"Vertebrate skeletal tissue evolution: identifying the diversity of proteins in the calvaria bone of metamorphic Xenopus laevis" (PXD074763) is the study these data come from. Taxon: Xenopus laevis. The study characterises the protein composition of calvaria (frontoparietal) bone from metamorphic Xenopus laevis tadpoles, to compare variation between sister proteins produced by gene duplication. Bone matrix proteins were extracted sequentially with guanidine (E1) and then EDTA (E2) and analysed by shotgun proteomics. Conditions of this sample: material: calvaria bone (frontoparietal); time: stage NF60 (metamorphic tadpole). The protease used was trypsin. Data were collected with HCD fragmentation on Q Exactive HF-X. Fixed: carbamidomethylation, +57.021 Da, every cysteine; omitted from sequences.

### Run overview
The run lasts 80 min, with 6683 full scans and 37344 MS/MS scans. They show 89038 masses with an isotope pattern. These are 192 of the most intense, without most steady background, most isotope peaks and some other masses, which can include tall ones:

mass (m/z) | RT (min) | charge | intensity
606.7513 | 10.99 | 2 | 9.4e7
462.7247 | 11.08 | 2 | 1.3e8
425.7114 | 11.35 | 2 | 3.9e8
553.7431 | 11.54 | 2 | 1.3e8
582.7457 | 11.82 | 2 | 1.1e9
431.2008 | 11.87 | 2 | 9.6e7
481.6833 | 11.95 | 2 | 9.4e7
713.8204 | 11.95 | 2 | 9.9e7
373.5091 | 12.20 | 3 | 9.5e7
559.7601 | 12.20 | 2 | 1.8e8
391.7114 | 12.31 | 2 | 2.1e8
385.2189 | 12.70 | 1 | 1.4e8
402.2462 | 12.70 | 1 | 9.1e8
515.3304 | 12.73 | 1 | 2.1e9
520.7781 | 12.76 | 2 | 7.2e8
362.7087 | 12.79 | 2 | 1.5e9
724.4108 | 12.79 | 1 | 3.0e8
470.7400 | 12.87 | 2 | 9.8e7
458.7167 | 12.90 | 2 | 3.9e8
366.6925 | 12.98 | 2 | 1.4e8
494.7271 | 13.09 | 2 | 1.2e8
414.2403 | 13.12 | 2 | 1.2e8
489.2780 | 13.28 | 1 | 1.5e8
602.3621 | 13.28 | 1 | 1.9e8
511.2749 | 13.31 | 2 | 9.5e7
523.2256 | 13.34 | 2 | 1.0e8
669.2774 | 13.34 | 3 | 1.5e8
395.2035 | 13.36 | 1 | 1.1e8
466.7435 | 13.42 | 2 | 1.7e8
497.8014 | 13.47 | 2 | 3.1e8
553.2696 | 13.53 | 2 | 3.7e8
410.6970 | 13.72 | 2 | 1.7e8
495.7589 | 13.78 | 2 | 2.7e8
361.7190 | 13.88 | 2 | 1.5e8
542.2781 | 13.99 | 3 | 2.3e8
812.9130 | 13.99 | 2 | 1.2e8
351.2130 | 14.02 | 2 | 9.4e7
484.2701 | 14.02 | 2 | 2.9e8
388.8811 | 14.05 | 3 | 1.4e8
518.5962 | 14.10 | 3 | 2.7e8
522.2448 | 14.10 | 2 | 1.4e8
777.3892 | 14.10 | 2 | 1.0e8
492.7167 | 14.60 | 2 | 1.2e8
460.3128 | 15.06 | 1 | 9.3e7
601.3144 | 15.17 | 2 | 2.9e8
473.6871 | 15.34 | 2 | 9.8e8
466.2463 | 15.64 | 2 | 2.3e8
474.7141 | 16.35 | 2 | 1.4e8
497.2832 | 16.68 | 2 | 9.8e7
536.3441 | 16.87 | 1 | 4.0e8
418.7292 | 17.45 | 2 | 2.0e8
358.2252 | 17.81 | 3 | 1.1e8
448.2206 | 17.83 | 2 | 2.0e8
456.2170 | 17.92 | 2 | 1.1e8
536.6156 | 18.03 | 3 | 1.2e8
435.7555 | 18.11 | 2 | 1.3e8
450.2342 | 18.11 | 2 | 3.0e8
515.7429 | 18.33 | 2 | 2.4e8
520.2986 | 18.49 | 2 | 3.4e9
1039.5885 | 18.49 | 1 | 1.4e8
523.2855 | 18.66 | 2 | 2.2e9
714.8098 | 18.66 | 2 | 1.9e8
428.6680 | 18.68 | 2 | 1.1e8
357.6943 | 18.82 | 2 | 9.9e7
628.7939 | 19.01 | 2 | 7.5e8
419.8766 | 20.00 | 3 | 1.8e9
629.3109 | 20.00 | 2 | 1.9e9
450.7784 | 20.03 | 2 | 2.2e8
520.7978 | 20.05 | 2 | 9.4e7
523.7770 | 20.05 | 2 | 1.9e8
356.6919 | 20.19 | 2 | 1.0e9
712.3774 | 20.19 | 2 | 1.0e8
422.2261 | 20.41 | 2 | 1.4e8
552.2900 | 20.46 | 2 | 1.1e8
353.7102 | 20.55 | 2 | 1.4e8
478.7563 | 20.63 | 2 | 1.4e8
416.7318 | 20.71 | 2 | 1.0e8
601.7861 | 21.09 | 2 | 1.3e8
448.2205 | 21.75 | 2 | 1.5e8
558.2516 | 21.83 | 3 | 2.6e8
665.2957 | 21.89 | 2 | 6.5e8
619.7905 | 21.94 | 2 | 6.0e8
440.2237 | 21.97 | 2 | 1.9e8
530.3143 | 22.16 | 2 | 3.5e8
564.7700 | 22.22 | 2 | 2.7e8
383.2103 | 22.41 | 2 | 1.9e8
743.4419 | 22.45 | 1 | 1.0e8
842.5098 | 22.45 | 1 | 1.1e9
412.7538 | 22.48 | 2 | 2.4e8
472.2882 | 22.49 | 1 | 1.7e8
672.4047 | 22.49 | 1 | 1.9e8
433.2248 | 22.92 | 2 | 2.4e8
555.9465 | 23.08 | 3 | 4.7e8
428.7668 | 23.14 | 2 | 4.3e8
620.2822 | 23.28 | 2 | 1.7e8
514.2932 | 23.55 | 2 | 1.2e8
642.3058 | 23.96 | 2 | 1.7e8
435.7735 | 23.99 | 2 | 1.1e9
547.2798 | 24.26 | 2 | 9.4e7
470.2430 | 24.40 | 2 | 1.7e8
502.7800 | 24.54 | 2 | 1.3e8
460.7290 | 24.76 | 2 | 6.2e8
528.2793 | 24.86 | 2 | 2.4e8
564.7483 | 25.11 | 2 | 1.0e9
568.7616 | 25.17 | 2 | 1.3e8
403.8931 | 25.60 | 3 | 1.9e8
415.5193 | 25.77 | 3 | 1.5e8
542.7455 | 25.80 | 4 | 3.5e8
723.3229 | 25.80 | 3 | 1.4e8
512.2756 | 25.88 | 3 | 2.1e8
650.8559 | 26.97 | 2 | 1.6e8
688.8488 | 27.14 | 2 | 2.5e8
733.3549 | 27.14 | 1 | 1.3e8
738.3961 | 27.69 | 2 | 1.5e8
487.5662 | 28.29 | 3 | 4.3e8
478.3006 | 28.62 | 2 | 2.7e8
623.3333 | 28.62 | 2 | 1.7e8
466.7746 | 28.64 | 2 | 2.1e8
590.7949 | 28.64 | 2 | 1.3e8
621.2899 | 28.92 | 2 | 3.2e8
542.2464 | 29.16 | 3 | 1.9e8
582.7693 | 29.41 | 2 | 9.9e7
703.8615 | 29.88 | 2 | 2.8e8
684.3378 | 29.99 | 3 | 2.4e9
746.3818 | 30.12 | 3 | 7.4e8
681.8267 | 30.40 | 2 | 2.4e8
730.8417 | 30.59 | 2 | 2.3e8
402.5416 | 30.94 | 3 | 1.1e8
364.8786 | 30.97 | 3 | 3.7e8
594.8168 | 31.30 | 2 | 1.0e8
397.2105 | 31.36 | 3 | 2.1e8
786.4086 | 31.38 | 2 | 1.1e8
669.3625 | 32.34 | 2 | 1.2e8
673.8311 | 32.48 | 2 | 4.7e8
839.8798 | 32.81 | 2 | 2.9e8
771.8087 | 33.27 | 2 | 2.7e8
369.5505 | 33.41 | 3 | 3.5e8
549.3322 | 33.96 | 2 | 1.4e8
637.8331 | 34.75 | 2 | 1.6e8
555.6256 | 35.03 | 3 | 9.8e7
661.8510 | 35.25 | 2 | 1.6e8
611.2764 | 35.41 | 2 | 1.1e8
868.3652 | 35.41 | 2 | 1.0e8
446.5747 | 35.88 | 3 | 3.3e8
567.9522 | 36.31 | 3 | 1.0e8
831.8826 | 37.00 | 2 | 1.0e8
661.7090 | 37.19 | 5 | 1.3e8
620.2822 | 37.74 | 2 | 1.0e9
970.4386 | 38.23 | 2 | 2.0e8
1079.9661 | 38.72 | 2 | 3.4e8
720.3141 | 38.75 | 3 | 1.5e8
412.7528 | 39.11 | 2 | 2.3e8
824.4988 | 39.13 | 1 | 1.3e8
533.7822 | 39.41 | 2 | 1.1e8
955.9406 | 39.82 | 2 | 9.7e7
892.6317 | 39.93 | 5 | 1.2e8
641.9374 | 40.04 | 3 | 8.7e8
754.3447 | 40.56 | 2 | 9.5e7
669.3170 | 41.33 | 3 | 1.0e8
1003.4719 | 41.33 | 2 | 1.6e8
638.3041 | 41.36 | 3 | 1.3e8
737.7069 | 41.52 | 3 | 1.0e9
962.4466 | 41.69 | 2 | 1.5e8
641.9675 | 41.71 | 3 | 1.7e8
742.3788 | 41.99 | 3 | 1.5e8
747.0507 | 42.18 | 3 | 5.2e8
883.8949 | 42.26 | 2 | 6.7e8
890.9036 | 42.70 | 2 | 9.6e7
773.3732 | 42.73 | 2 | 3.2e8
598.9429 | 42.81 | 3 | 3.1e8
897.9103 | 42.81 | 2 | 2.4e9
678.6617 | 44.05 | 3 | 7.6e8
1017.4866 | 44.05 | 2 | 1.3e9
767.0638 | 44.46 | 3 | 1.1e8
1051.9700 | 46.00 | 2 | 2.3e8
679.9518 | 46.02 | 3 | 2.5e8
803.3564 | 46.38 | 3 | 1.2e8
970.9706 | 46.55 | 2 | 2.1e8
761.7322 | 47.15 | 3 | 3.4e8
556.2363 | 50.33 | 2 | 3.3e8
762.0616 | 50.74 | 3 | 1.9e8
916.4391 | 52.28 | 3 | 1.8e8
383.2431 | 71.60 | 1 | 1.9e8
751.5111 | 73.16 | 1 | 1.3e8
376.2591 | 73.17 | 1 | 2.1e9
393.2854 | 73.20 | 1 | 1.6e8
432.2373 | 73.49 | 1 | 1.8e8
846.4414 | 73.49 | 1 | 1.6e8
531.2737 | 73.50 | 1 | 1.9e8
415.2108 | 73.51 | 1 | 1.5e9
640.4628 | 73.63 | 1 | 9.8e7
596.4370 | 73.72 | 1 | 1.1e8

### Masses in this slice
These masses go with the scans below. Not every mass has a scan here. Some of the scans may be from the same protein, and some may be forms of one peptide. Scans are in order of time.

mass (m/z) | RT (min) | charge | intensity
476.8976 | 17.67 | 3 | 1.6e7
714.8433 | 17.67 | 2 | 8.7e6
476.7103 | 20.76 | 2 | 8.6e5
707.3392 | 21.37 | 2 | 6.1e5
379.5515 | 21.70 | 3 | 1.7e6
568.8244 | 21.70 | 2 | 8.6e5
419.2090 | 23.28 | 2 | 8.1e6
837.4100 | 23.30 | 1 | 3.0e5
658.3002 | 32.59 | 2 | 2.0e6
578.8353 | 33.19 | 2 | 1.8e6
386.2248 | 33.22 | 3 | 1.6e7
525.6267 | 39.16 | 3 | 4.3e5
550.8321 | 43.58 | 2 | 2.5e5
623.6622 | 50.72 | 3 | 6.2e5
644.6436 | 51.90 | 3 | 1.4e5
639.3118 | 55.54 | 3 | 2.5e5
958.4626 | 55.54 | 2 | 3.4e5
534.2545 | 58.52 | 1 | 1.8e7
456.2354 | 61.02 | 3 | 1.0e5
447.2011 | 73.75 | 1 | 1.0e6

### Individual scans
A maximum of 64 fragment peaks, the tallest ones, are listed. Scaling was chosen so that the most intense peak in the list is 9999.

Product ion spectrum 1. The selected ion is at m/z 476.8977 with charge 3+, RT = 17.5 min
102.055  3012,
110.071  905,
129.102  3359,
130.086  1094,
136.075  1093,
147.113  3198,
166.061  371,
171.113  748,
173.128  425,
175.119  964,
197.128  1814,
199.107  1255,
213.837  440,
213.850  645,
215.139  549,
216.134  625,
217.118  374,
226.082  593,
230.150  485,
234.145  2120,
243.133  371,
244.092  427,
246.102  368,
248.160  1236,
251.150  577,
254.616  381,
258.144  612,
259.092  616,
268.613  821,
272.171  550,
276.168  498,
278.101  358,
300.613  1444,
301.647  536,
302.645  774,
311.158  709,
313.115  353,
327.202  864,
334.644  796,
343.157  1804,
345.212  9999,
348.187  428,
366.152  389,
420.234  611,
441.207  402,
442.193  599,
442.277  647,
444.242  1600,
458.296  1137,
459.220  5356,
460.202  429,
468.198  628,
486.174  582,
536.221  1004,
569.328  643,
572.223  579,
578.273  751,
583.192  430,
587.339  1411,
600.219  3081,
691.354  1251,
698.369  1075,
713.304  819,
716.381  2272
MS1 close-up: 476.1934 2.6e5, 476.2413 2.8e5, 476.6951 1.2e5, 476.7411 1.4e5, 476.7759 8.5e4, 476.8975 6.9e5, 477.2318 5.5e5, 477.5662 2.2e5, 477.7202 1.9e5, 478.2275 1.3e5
Fragment assignments:
147.11 → y1
248.16 → y2
345.21 → y3
458.30 → y4
587.34 → y5
716.38 → y6
486.17 → b4
600.22 → b5
300.61 → b5++
713.30 → b6
129.10 → y1-H2O
130.09 → y1-NH3
230.15 → y2-H2O
327.20 → y3-H2O
569.33 → y5-H2O
698.37 → y6-H2O
536.22 → b5-CH4SO
583.19 → b5-NH3
572.22 → a5
171.11 → int(PT-CO)
199.11 → int(PT)
215.14 → int(LE-CO)
243.13 → int(LE)
259.09 → int(EE)
366.15 → int(HNN)
102.06 → immonium E
110.07 → immonium H
Peptide matches:
- M[+15.9949]SHNNLEEIPTK	confident

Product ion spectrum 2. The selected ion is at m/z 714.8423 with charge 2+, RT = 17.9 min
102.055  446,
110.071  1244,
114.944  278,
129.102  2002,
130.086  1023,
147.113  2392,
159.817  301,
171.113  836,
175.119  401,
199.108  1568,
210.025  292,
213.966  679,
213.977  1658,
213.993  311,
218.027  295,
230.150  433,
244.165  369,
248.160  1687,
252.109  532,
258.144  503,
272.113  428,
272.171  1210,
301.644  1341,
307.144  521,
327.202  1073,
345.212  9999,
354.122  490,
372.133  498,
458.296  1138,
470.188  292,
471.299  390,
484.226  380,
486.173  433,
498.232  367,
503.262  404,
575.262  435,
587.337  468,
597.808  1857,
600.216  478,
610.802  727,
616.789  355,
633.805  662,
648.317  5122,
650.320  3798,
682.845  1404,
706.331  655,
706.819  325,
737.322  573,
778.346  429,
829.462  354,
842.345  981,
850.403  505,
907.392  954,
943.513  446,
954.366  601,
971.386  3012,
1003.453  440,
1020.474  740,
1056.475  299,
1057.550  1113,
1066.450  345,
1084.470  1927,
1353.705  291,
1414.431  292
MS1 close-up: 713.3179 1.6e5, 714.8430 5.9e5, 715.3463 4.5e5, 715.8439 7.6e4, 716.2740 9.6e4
The same neutral mass as scan 1, at another charge and at about the same time. The peaks in common include that scan's b4, b5, y1, y2, y3, y4 and y5.
Fragment assignments:
147.11 → y1
248.16 → y2
345.21 → y3
458.30 → y4
587.34 → y5
829.46 → y7
943.51 → y8
1057.55 → y9
597.81 → y10++
372.13 → b3
486.17 → b4
600.22 → b5
842.35 → b7
971.39 → b8
1084.47 → b9
129.10 → y1-H2O
130.09 → y1-NH3
230.15 → y2-H2O
327.20 → y3-H2O
354.12 → b3-H2O
778.35 → b7-CH4SO
907.39 → b8-CH4SO
954.37 → b8-NH3
1020.47 → b9-CH4SO
1066.45 → b9-H2O
1056.48 → a9
682.85 → parent-CH4SO++
706.33 → parent-NH3++
171.11 → int(PT-CO)
199.11 → int(PT)
252.11 → int(HN)
102.06 → immonium E
110.07 → immonium H
Peptide matches:
- M[+15.9949]SHNNLEEIPTK	confident

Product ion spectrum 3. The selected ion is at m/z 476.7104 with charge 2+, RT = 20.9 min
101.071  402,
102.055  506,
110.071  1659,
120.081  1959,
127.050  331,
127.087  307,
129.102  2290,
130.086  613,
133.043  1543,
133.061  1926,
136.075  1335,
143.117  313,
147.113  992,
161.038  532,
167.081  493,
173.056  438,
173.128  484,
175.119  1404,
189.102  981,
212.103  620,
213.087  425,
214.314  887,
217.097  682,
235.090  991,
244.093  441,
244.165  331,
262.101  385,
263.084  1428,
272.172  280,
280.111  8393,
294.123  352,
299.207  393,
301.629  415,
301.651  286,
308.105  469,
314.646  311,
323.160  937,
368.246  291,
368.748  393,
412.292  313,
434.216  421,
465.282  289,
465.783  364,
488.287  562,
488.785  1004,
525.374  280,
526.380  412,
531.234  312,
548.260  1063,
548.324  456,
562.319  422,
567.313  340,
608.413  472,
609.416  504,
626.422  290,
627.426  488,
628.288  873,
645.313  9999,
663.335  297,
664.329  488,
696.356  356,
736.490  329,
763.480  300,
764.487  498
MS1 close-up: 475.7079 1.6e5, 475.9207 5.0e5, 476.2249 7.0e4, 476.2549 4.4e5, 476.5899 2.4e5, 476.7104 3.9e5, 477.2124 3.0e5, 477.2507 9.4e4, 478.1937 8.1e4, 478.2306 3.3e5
Fragment assignments:
175.12 → y1
434.22 → y3
548.26 → y4
645.31 → y5
323.16 → y5++
308.11 → b2
531.23 → y4-NH3
628.29 → y5-NH3
314.65 → y5-NH3++
133.04 → a1
280.11 → a2
212.10 → int(PN)
101.07 → immonium Q
120.08 → immonium F
Peptide matches:
- CFPNMQR	fairly confident

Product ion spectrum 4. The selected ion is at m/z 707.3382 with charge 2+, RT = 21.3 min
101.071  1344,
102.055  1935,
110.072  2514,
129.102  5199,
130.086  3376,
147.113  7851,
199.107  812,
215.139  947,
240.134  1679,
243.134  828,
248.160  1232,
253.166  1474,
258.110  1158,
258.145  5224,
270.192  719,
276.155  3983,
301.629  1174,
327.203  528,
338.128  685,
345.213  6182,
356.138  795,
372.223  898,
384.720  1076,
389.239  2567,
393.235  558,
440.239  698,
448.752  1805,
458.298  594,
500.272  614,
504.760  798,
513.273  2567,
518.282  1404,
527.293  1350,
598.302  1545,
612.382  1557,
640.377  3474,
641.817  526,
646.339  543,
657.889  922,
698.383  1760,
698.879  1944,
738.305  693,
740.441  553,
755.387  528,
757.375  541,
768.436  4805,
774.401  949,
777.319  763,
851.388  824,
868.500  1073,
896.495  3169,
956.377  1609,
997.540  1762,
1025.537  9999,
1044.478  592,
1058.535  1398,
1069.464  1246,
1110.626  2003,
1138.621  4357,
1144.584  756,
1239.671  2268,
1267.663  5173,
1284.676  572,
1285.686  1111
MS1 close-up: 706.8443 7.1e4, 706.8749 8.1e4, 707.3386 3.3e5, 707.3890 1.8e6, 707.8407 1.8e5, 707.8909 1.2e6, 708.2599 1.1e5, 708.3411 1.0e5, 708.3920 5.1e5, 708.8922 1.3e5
Against scan 2, this peptide measures about 15.01 Da lighter. Shared peaks include that scan's y1, y2, y3 and y4. Shifted by that mass: scan 2's b8 to 956.38, b9 to 1069.46.
Fragment assignments:
147.11 → y1
248.16 → y2
345.21 → y3
458.30 → y4
1058.54 → y9
598.30 → y10++
641.82 → y11++
356.14 → b3
956.38 → b8
1069.46 → b9
129.10 → y1-H2O
130.09 → y1-NH3
327.20 → y3-H2O
338.13 → b3-H2O
102.06 → immonium E
110.07 → immonium H
Peptide matches:
- MSHN[+0.9840]NLEEIPTK	tentative
- MSHNN[+0.9840]LEEIPTK	doubtful

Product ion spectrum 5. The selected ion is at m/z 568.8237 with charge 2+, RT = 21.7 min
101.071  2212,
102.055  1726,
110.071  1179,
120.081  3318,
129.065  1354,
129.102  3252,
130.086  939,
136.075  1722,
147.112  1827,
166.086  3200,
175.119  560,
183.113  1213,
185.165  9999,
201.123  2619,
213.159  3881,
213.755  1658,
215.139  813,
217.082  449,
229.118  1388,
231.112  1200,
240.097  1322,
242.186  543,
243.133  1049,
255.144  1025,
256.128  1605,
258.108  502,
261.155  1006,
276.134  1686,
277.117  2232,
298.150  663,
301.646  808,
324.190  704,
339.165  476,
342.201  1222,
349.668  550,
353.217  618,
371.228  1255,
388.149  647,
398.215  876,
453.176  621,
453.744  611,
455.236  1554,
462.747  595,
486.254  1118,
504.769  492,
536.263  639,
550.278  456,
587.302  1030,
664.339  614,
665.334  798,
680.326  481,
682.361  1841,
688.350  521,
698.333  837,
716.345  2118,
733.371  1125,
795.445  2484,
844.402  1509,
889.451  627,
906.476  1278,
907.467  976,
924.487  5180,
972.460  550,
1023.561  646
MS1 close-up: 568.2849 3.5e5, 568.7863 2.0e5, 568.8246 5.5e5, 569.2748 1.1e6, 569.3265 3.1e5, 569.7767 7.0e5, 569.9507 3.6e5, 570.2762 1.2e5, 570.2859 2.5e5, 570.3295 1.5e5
Fragment assignments:
147.11 → y1
261.16 → y2
398.22 → y3
455.24 → y4
682.36 → y6
795.45 → y7
924.49 → y8
462.75 → y8++
1023.56 → y9
213.16 → b2
342.20 → b3
129.10 → y1-H2O
130.09 → y1-NH3
665.33 → y6-NH3
906.48 → y8-H2O
907.47 → y8-NH3
453.74 → y8-H2O++
324.19 → b3-H2O
185.17 → a2
201.12 → int(VE-CO)
215.14 → int(EL-CO)
229.12 → int(VE)
243.13 → int(EL)
102.06 → immonium E
110.07 → immonium H
Peptide matches:
- LVELNLGHNK	confident

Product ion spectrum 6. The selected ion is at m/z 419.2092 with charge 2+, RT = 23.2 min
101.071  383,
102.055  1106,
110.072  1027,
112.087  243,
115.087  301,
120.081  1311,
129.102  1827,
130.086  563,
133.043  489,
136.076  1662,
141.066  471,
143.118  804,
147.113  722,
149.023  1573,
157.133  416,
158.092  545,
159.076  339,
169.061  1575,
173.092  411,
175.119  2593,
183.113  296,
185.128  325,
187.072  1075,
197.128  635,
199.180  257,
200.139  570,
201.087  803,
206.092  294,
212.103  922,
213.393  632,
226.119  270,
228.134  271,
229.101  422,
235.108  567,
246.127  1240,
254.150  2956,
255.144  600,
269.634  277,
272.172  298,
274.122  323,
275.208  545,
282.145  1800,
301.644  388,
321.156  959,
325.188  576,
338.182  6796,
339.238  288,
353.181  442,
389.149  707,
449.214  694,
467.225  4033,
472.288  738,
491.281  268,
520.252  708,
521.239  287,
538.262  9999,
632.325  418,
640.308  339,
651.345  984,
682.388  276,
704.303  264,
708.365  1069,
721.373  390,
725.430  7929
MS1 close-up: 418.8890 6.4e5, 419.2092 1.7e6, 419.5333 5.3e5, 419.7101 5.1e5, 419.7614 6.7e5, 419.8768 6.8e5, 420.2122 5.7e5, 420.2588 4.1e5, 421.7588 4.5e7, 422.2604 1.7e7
Fragment assignments:
175.12 → y1
338.18 → y2
467.23 → y3
538.26 → y4
269.63 → y4++
651.35 → y5
708.37 → y6
187.07 → b2
158.09 → y1-NH3
321.16 → y2-NH3
449.21 → y3-H2O
520.25 → y4-H2O
521.24 → y4-NH3
169.06 → b2-H2O
282.15 → b3-H2O
353.18 → b4-H2O
102.06 → a1
159.08 → a2
157.13 → int(IA-CO)
173.09 → int(AE-CO)
185.13 → int(IA)
201.09 → int(AE)
112.09 → immonium R-NH3
136.08 → immonium Y
Peptide matches:
- EGIAEYR	confident

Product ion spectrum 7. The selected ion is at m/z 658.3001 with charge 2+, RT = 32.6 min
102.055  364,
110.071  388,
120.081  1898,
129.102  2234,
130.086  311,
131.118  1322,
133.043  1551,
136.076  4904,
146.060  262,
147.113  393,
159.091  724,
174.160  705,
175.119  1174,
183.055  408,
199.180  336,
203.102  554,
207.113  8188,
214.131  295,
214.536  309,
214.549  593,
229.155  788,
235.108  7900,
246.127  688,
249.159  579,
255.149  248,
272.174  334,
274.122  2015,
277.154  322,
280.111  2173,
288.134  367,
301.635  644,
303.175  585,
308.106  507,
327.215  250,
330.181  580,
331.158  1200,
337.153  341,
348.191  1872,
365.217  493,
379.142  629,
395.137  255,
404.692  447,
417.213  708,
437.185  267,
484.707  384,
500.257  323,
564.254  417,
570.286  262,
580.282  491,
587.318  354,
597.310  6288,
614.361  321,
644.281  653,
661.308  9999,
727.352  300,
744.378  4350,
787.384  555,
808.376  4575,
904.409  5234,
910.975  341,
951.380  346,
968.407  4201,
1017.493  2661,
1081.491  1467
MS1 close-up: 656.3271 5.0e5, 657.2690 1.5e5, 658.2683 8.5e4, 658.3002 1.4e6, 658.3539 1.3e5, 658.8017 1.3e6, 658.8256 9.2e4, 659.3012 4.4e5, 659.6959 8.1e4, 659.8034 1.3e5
Fragment assignments:
175.12 → y1
303.18 → y2
564.25 → y4
661.31 → y5
331.16 → y5++
808.38 → y6
404.69 → y6++
968.41 → y7
484.71 → y7++
1081.49 → y8
235.11 → b2
348.19 → b3
500.26 → y4-CH4SO
597.31 → y5-CH4SO
644.28 → y5-NH3
744.38 → y6-CH4SO
904.41 → y7-CH4SO
951.38 → y7-NH3
1017.49 → y8-CH4SO
330.18 → b3-H2O
207.11 → a2
246.13 → int(LC-CO)
249.16 → int(YL-CO)
274.12 → int(LC)
277.15 → int(YL)
280.11 → int(CF-CO)
308.11 → int(CF)
437.19 → int(YLC)
120.08 → immonium F
133.04 → immonium C(cam)
136.08 → immonium Y
Peptide matches:
- AYLCFPNM[+15.9949]QR	confident

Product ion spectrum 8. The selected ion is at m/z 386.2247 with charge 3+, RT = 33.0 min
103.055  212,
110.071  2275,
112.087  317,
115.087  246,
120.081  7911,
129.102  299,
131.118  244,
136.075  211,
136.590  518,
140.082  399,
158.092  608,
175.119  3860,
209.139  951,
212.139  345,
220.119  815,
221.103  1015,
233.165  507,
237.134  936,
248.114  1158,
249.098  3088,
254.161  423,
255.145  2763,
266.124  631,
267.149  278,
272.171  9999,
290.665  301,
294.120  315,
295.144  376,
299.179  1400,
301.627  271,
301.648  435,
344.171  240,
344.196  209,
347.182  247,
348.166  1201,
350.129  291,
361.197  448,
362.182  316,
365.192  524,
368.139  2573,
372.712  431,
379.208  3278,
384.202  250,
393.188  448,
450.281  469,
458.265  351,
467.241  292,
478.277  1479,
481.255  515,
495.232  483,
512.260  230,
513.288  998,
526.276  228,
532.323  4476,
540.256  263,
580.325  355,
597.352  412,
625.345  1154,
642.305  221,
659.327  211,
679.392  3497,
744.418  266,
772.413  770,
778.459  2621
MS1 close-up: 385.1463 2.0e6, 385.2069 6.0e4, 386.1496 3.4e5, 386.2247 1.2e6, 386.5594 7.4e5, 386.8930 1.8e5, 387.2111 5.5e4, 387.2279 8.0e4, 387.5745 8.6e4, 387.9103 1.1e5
Fragment assignments:
175.12 → y1
272.17 → y2
136.59 → y2++
532.32 → y4
679.39 → y5
778.46 → y6
458.27 → y7++
379.21 → b3
478.28 → b4
625.35 → b5
772.41 → b6
158.09 → y1-NH3
254.16 → y2-H2O
255.15 → y2-NH3
361.20 → b3-H2O
362.18 → b3-NH3
450.28 → a4
597.35 → a5
744.42 → a6
209.14 → int(HV-CO)
237.13 → int(HV)
266.12 → int(QH)
267.15 → int(FF-CO)
295.14 → int(FF)
365.19 → int(QHV)
384.20 → int(HVF)
512.26 → int(QHVF)
110.07 → immonium H
112.09 → immonium R-NH3
120.08 → immonium F
Peptide matches:
- LQHVFFIPR	confident

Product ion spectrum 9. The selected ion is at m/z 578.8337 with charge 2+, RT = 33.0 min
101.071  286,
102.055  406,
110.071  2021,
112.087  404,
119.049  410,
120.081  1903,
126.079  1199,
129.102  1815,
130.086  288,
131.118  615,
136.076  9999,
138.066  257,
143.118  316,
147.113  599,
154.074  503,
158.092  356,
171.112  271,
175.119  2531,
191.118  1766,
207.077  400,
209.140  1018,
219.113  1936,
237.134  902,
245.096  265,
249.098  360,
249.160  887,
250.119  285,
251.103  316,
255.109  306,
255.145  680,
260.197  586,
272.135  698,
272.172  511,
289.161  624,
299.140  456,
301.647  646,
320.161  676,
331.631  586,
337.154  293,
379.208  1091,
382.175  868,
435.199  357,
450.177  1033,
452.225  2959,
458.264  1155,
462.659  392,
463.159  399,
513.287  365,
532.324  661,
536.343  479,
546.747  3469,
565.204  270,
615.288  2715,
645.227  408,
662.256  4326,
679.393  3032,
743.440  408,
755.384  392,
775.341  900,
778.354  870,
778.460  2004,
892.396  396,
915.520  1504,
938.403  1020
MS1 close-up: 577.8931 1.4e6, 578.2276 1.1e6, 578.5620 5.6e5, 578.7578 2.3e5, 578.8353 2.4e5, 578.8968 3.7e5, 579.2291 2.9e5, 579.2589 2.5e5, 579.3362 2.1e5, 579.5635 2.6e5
The same neutral mass as scan 8, in a different charge state and at about the same time. Shared peaks include that scan's b3, y1, y2, y4, y5, y6 and y7++.
Fragment assignments:
175.12 → y1
272.17 → y2
532.32 → y4
679.39 → y5
778.46 → y6
915.52 → y7
458.26 → y7++
379.21 → b3
158.09 → y1-NH3
255.15 → y2-NH3
755.38 → b6-NH3
101.07 → immonium Q
110.07 → immonium H
112.09 → immonium R-NH3
120.08 → immonium F
Peptide matches:
- LQHVFFIPR	confident

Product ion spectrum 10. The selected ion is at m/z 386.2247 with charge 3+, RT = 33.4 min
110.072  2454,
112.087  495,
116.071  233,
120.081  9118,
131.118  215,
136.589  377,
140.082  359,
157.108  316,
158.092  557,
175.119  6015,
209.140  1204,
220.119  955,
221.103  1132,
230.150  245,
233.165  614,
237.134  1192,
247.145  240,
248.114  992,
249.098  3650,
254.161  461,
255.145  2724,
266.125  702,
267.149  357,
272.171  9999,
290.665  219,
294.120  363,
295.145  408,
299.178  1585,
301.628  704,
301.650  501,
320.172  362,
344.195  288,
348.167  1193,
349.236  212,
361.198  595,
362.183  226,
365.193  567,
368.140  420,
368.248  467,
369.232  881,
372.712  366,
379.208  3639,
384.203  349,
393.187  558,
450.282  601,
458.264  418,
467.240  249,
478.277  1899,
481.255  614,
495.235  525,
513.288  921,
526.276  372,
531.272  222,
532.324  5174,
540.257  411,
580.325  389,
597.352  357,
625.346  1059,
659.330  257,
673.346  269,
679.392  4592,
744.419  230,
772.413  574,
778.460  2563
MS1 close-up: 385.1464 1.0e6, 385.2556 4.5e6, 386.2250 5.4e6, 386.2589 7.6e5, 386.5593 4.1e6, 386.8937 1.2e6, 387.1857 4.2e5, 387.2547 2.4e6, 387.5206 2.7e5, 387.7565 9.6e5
Same precursor as scan 8 and at about the same time. Recurring here: that scan's b6, y1, y2, y2++, y4, y5, y6 and y7++.
Fragment assignments:
175.12 → y1
272.17 → y2
136.59 → y2++
532.32 → y4
679.39 → y5
778.46 → y6
458.26 → y7++
379.21 → b3
478.28 → b4
625.35 → b5
772.41 → b6
157.11 → y1-H2O
158.09 → y1-NH3
254.16 → y2-H2O
255.15 → y2-NH3
361.20 → b3-H2O
362.18 → b3-NH3
450.28 → a4
597.35 → a5
744.42 → a6
209.14 → int(HV-CO)
237.13 → int(HV)
247.15 → int(VF)
266.13 → int(QH)
267.15 → int(FF-CO)
295.15 → int(FF)
365.19 → int(QHV)
384.20 → int(HVF)
531.27 → int(HVFF)
110.07 → immonium H
112.09 → immonium R-NH3
120.08 → immonium F
Peptide matches:
- LQHVFFIPR	confident

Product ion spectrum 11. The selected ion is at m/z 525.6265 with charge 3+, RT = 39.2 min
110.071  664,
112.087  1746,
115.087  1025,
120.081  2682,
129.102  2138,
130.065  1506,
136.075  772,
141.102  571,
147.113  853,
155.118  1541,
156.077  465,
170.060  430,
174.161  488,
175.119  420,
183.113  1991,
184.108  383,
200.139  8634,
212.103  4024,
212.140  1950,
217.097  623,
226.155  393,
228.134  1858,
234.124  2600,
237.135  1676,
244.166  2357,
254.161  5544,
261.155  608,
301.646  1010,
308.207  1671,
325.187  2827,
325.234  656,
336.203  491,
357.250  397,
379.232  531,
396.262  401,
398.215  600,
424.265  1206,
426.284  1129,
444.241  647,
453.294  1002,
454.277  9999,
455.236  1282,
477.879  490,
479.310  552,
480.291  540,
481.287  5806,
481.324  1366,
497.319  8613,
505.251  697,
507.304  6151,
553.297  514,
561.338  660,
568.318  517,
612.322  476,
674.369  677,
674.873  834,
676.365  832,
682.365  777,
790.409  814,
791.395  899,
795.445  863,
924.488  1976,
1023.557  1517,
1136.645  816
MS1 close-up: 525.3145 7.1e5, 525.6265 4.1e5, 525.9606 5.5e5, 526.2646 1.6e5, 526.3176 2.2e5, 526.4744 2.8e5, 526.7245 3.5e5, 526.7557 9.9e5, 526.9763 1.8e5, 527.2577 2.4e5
Compared with scan 5, the neutral mass is about 438.22 Da heavier. Shared peaks include scan 5's y1, y2, y3, y4, y6, y7, y8 and y9.
Fragment assignments:
147.11 → y1
261.16 → y2
398.22 → y3
455.24 → y4
568.32 → y5
682.37 → y6
795.45 → y7
924.49 → y8
1023.56 → y9
1136.65 → y10
674.37 → y12++
228.13 → b2
325.19 → b3
129.10 → y1-H2O
200.14 → a2
553.30 → int(PNLVE)
110.07 → immonium H
674.87 → y12++ iso1
Peptide matches:
- NLPNLVELNLGHNK	confident

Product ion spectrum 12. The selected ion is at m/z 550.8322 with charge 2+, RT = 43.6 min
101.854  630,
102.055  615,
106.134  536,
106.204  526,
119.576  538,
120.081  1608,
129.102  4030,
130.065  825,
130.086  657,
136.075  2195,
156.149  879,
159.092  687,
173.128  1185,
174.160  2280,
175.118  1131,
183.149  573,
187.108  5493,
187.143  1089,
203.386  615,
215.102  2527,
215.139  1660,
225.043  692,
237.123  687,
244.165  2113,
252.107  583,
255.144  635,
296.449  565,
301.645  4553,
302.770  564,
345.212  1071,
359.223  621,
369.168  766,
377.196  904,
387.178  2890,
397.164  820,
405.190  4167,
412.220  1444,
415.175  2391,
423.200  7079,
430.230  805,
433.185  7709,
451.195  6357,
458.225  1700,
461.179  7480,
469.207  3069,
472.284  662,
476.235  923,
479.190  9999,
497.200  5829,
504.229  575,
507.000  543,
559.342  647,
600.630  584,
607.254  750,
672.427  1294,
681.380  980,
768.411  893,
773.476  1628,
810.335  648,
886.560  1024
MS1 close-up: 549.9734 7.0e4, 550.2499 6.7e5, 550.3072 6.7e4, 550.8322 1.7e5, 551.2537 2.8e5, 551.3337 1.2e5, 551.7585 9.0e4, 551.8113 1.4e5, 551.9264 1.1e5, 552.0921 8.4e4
Fragment assignments:
244.17 → y2
345.21 → y3
559.34 → y5
672.43 → y6
773.48 → y7
886.56 → y8
215.10 → b2
129.10 → y1-H2O
130.09 → y1-NH3
187.11 → a2
Peptide matches:
- DVLTITLTPK	fairly confident

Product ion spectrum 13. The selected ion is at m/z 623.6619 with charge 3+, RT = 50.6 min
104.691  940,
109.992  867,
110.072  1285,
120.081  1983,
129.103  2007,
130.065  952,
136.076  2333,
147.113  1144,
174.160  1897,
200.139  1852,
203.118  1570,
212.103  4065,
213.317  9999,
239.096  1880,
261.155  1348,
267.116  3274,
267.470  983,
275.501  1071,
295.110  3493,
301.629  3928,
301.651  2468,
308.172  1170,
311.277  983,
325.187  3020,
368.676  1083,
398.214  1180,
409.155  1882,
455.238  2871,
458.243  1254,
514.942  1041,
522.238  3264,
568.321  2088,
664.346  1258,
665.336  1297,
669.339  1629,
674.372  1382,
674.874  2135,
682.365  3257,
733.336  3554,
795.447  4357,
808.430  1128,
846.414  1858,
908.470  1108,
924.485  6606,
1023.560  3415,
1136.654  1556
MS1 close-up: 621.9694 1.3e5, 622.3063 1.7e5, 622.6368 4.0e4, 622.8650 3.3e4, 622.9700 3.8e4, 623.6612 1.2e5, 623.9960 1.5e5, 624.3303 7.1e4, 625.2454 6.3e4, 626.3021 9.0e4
Relative to scan 11, this peptide measures about 294.11 Da heavier. The peaks in common include scan 11's y4, y5, y6, y7, y8, y9, y10 and y12++. Shifted by that mass: that scan's b2 to 522.24 (b4 here).
Fragment assignments:
147.11 → y1
261.16 → y2
398.21 → y3
455.24 → y4
568.32 → y5
682.37 → y6
795.45 → y7
924.49 → y8
1023.56 → y9
1136.65 → y10
674.37 → y12++
295.11 → b2
409.16 → b3
522.24 → b4
733.34 → b6
846.41 → b7
129.10 → y1-H2O
665.34 → y6-NH3
458.24 → b4-CH4SO
669.34 → b6-CH4SO
267.12 → a2
212.10 → int(PN)
308.17 → int(LGH)
325.19 → int(NLP)
110.07 → immonium H
120.08 → immonium F
674.87 → y12++ iso1
Peptide matches:
- M[+15.9949]FNLPNLVELNLGHNK	confident

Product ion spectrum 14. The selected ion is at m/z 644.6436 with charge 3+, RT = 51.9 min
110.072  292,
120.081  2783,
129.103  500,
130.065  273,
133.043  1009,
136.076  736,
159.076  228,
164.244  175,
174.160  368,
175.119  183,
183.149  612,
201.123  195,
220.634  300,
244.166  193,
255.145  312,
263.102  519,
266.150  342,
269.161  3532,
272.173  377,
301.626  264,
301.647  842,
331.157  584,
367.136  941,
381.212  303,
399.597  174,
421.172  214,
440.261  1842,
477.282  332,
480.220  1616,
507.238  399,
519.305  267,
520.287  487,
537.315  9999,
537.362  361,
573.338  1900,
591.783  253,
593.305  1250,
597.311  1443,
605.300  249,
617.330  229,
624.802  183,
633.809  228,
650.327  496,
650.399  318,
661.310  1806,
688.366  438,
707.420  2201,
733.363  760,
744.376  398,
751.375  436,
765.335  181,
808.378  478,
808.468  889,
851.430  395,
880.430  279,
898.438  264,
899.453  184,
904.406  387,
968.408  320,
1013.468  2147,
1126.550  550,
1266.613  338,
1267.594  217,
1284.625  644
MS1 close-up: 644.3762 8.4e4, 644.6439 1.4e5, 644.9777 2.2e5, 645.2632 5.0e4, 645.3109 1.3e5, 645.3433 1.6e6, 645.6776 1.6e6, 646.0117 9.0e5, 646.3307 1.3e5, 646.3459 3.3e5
Against scan 7, this peptide measures about 616.32 Da heavier. Shared peaks include that scan's y1, y5, y5++, y6 and y7. Shifted by that mass: that scan's b2 to 851.43 (b8 here).
Fragment assignments:
175.12 → y1
661.31 → y5
331.16 → y5++
808.38 → y6
968.41 → y7
617.33 → b6
688.37 → b7
851.43 → b8
597.31 → y5-CH4SO
744.38 → y6-CH4SO
904.41 → y7-CH4SO
120.08 → immonium F
133.04 → immonium C(cam)
136.08 → immonium Y
Peptide matches:
- APISTFAYLCFPNM[+15.9949]QR	leaning
- APLSTFAYLCFPNM[+15.9949]QR	doubtful
Likely also present: DNHLLGTFDLTGIPPAPR (3+), giving y2 272.17, b3 367.14, y4 440.26, b4 480.22, y5 537.32, b5 593.31, b6 650.33, y6 650.40, y7 707.42, b7 751.38, y8 808.47, b8 898.44, b9 1013.47, b10 1126.55, b12 1284.63

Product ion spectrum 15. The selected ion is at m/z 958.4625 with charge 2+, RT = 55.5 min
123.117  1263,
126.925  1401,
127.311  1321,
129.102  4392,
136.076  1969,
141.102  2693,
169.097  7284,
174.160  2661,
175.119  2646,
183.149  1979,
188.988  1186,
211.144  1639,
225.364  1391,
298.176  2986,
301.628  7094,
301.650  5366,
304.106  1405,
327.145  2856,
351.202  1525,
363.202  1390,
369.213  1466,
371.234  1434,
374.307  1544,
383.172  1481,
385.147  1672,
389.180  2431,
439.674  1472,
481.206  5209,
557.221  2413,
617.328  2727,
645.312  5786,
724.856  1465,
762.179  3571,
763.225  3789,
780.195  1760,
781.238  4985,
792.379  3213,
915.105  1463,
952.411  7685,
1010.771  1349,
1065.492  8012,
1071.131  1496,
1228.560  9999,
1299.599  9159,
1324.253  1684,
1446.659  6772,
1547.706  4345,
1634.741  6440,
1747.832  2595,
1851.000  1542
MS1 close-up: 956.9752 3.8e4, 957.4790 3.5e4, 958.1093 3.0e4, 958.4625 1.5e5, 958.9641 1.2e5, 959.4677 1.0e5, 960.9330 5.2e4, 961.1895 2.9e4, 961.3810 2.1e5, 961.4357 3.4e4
Fragment assignments:
175.12 → y1
645.31 → y5
792.38 → y6
952.41 → y7
1065.49 → y8
1228.56 → y9
1299.60 → y10
1446.66 → y11
1547.71 → y12
1634.74 → y13
1747.83 → y14
169.10 → b2
369.21 → b4
617.33 → b6
351.20 → b4-H2O
141.10 → a2
183.15 → int(PI-CO)
211.14 → int(PI)
298.18 → int(PIS)
136.08 → immonium Y
Peptide matches:
- APISTFAYLCFPNMQR	fairly confident
- APLSTFAYLCFPNMQR	doubtful

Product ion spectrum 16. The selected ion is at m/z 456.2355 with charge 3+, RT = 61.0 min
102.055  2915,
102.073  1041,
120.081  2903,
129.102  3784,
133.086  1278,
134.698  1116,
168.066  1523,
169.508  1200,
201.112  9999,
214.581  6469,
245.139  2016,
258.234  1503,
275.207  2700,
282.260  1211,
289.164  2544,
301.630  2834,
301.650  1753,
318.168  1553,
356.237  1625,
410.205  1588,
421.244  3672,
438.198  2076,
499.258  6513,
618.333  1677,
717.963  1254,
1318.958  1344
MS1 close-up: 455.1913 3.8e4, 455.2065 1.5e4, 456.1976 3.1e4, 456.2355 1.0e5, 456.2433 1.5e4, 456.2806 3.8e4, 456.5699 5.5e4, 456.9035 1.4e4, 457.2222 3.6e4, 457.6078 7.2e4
Fragment assignments: no assignments
Peptide matches: no peptide assigned

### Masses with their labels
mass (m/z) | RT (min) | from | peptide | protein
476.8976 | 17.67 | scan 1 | M[+15.9949]SHNNLEEIPTK | Osteomodulin (A0A8J0V3M4)
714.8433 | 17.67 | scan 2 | M[+15.9949]SHNNLEEIPTK | Osteomodulin (A0A8J0V3M4)
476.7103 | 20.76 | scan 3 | CFPNMQR | Osteomodulin (A0A8J0V3M4)
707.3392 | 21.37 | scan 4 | MSHN[+0.9840]NLEEIPTK (site uncertain) | Osteomodulin (A0A8J0V3M4)
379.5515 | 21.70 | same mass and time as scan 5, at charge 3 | LVELNLGHNK | Osteomodulin (A0A8J0V3M4)
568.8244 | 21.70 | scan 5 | LVELNLGHNK | Osteomodulin (A0A8J0V3M4)
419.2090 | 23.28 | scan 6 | EGIAEYR | Osteomodulin (A0A8J0V3M4)
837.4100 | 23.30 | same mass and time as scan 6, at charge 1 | EGIAEYR | Osteomodulin (A0A8J0V3M4)
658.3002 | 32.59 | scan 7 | AYLCFPNM[+15.9949]QR | Osteomodulin (A0A8J0V3M4)
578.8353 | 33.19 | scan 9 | LQHVFFIPR | Osteomodulin (A0A8J0V3M4)
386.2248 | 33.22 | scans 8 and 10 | LQHVFFIPR | Osteomodulin (A0A8J0V3M4)
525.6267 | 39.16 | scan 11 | NLPNLVELNLGHNK | Osteomodulin (A0A8J0V3M4)
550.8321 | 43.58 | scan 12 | DVLTITLTPK | -
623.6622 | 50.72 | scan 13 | M[+15.9949]FNLPNLVELNLGHNK | Osteomodulin (A0A8J0V3M4)
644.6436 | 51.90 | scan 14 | APISTFAYLCFPNM[+15.9949]QR (I or L uncertain) | Osteomodulin (A0A8J0V3M4)
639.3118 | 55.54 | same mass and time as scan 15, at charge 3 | APISTFAYLCFPNMQR | Osteomodulin (A0A8J0V3M4)
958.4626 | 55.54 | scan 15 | APISTFAYLCFPNMQR | Osteomodulin (A0A8J0V3M4)
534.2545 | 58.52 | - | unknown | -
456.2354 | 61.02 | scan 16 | unknown | -
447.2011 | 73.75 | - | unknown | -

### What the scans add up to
- Scans 1, 2, 3, 4, 5, 6, 7, 8, 9, 10, 11, 13, 14 and 15: 9 peptides of Osteomodulin (LOC108714577, A0A8J0V3M4). These scans cover residues 260-296, 340-355 and 395-401 of its 416 residues.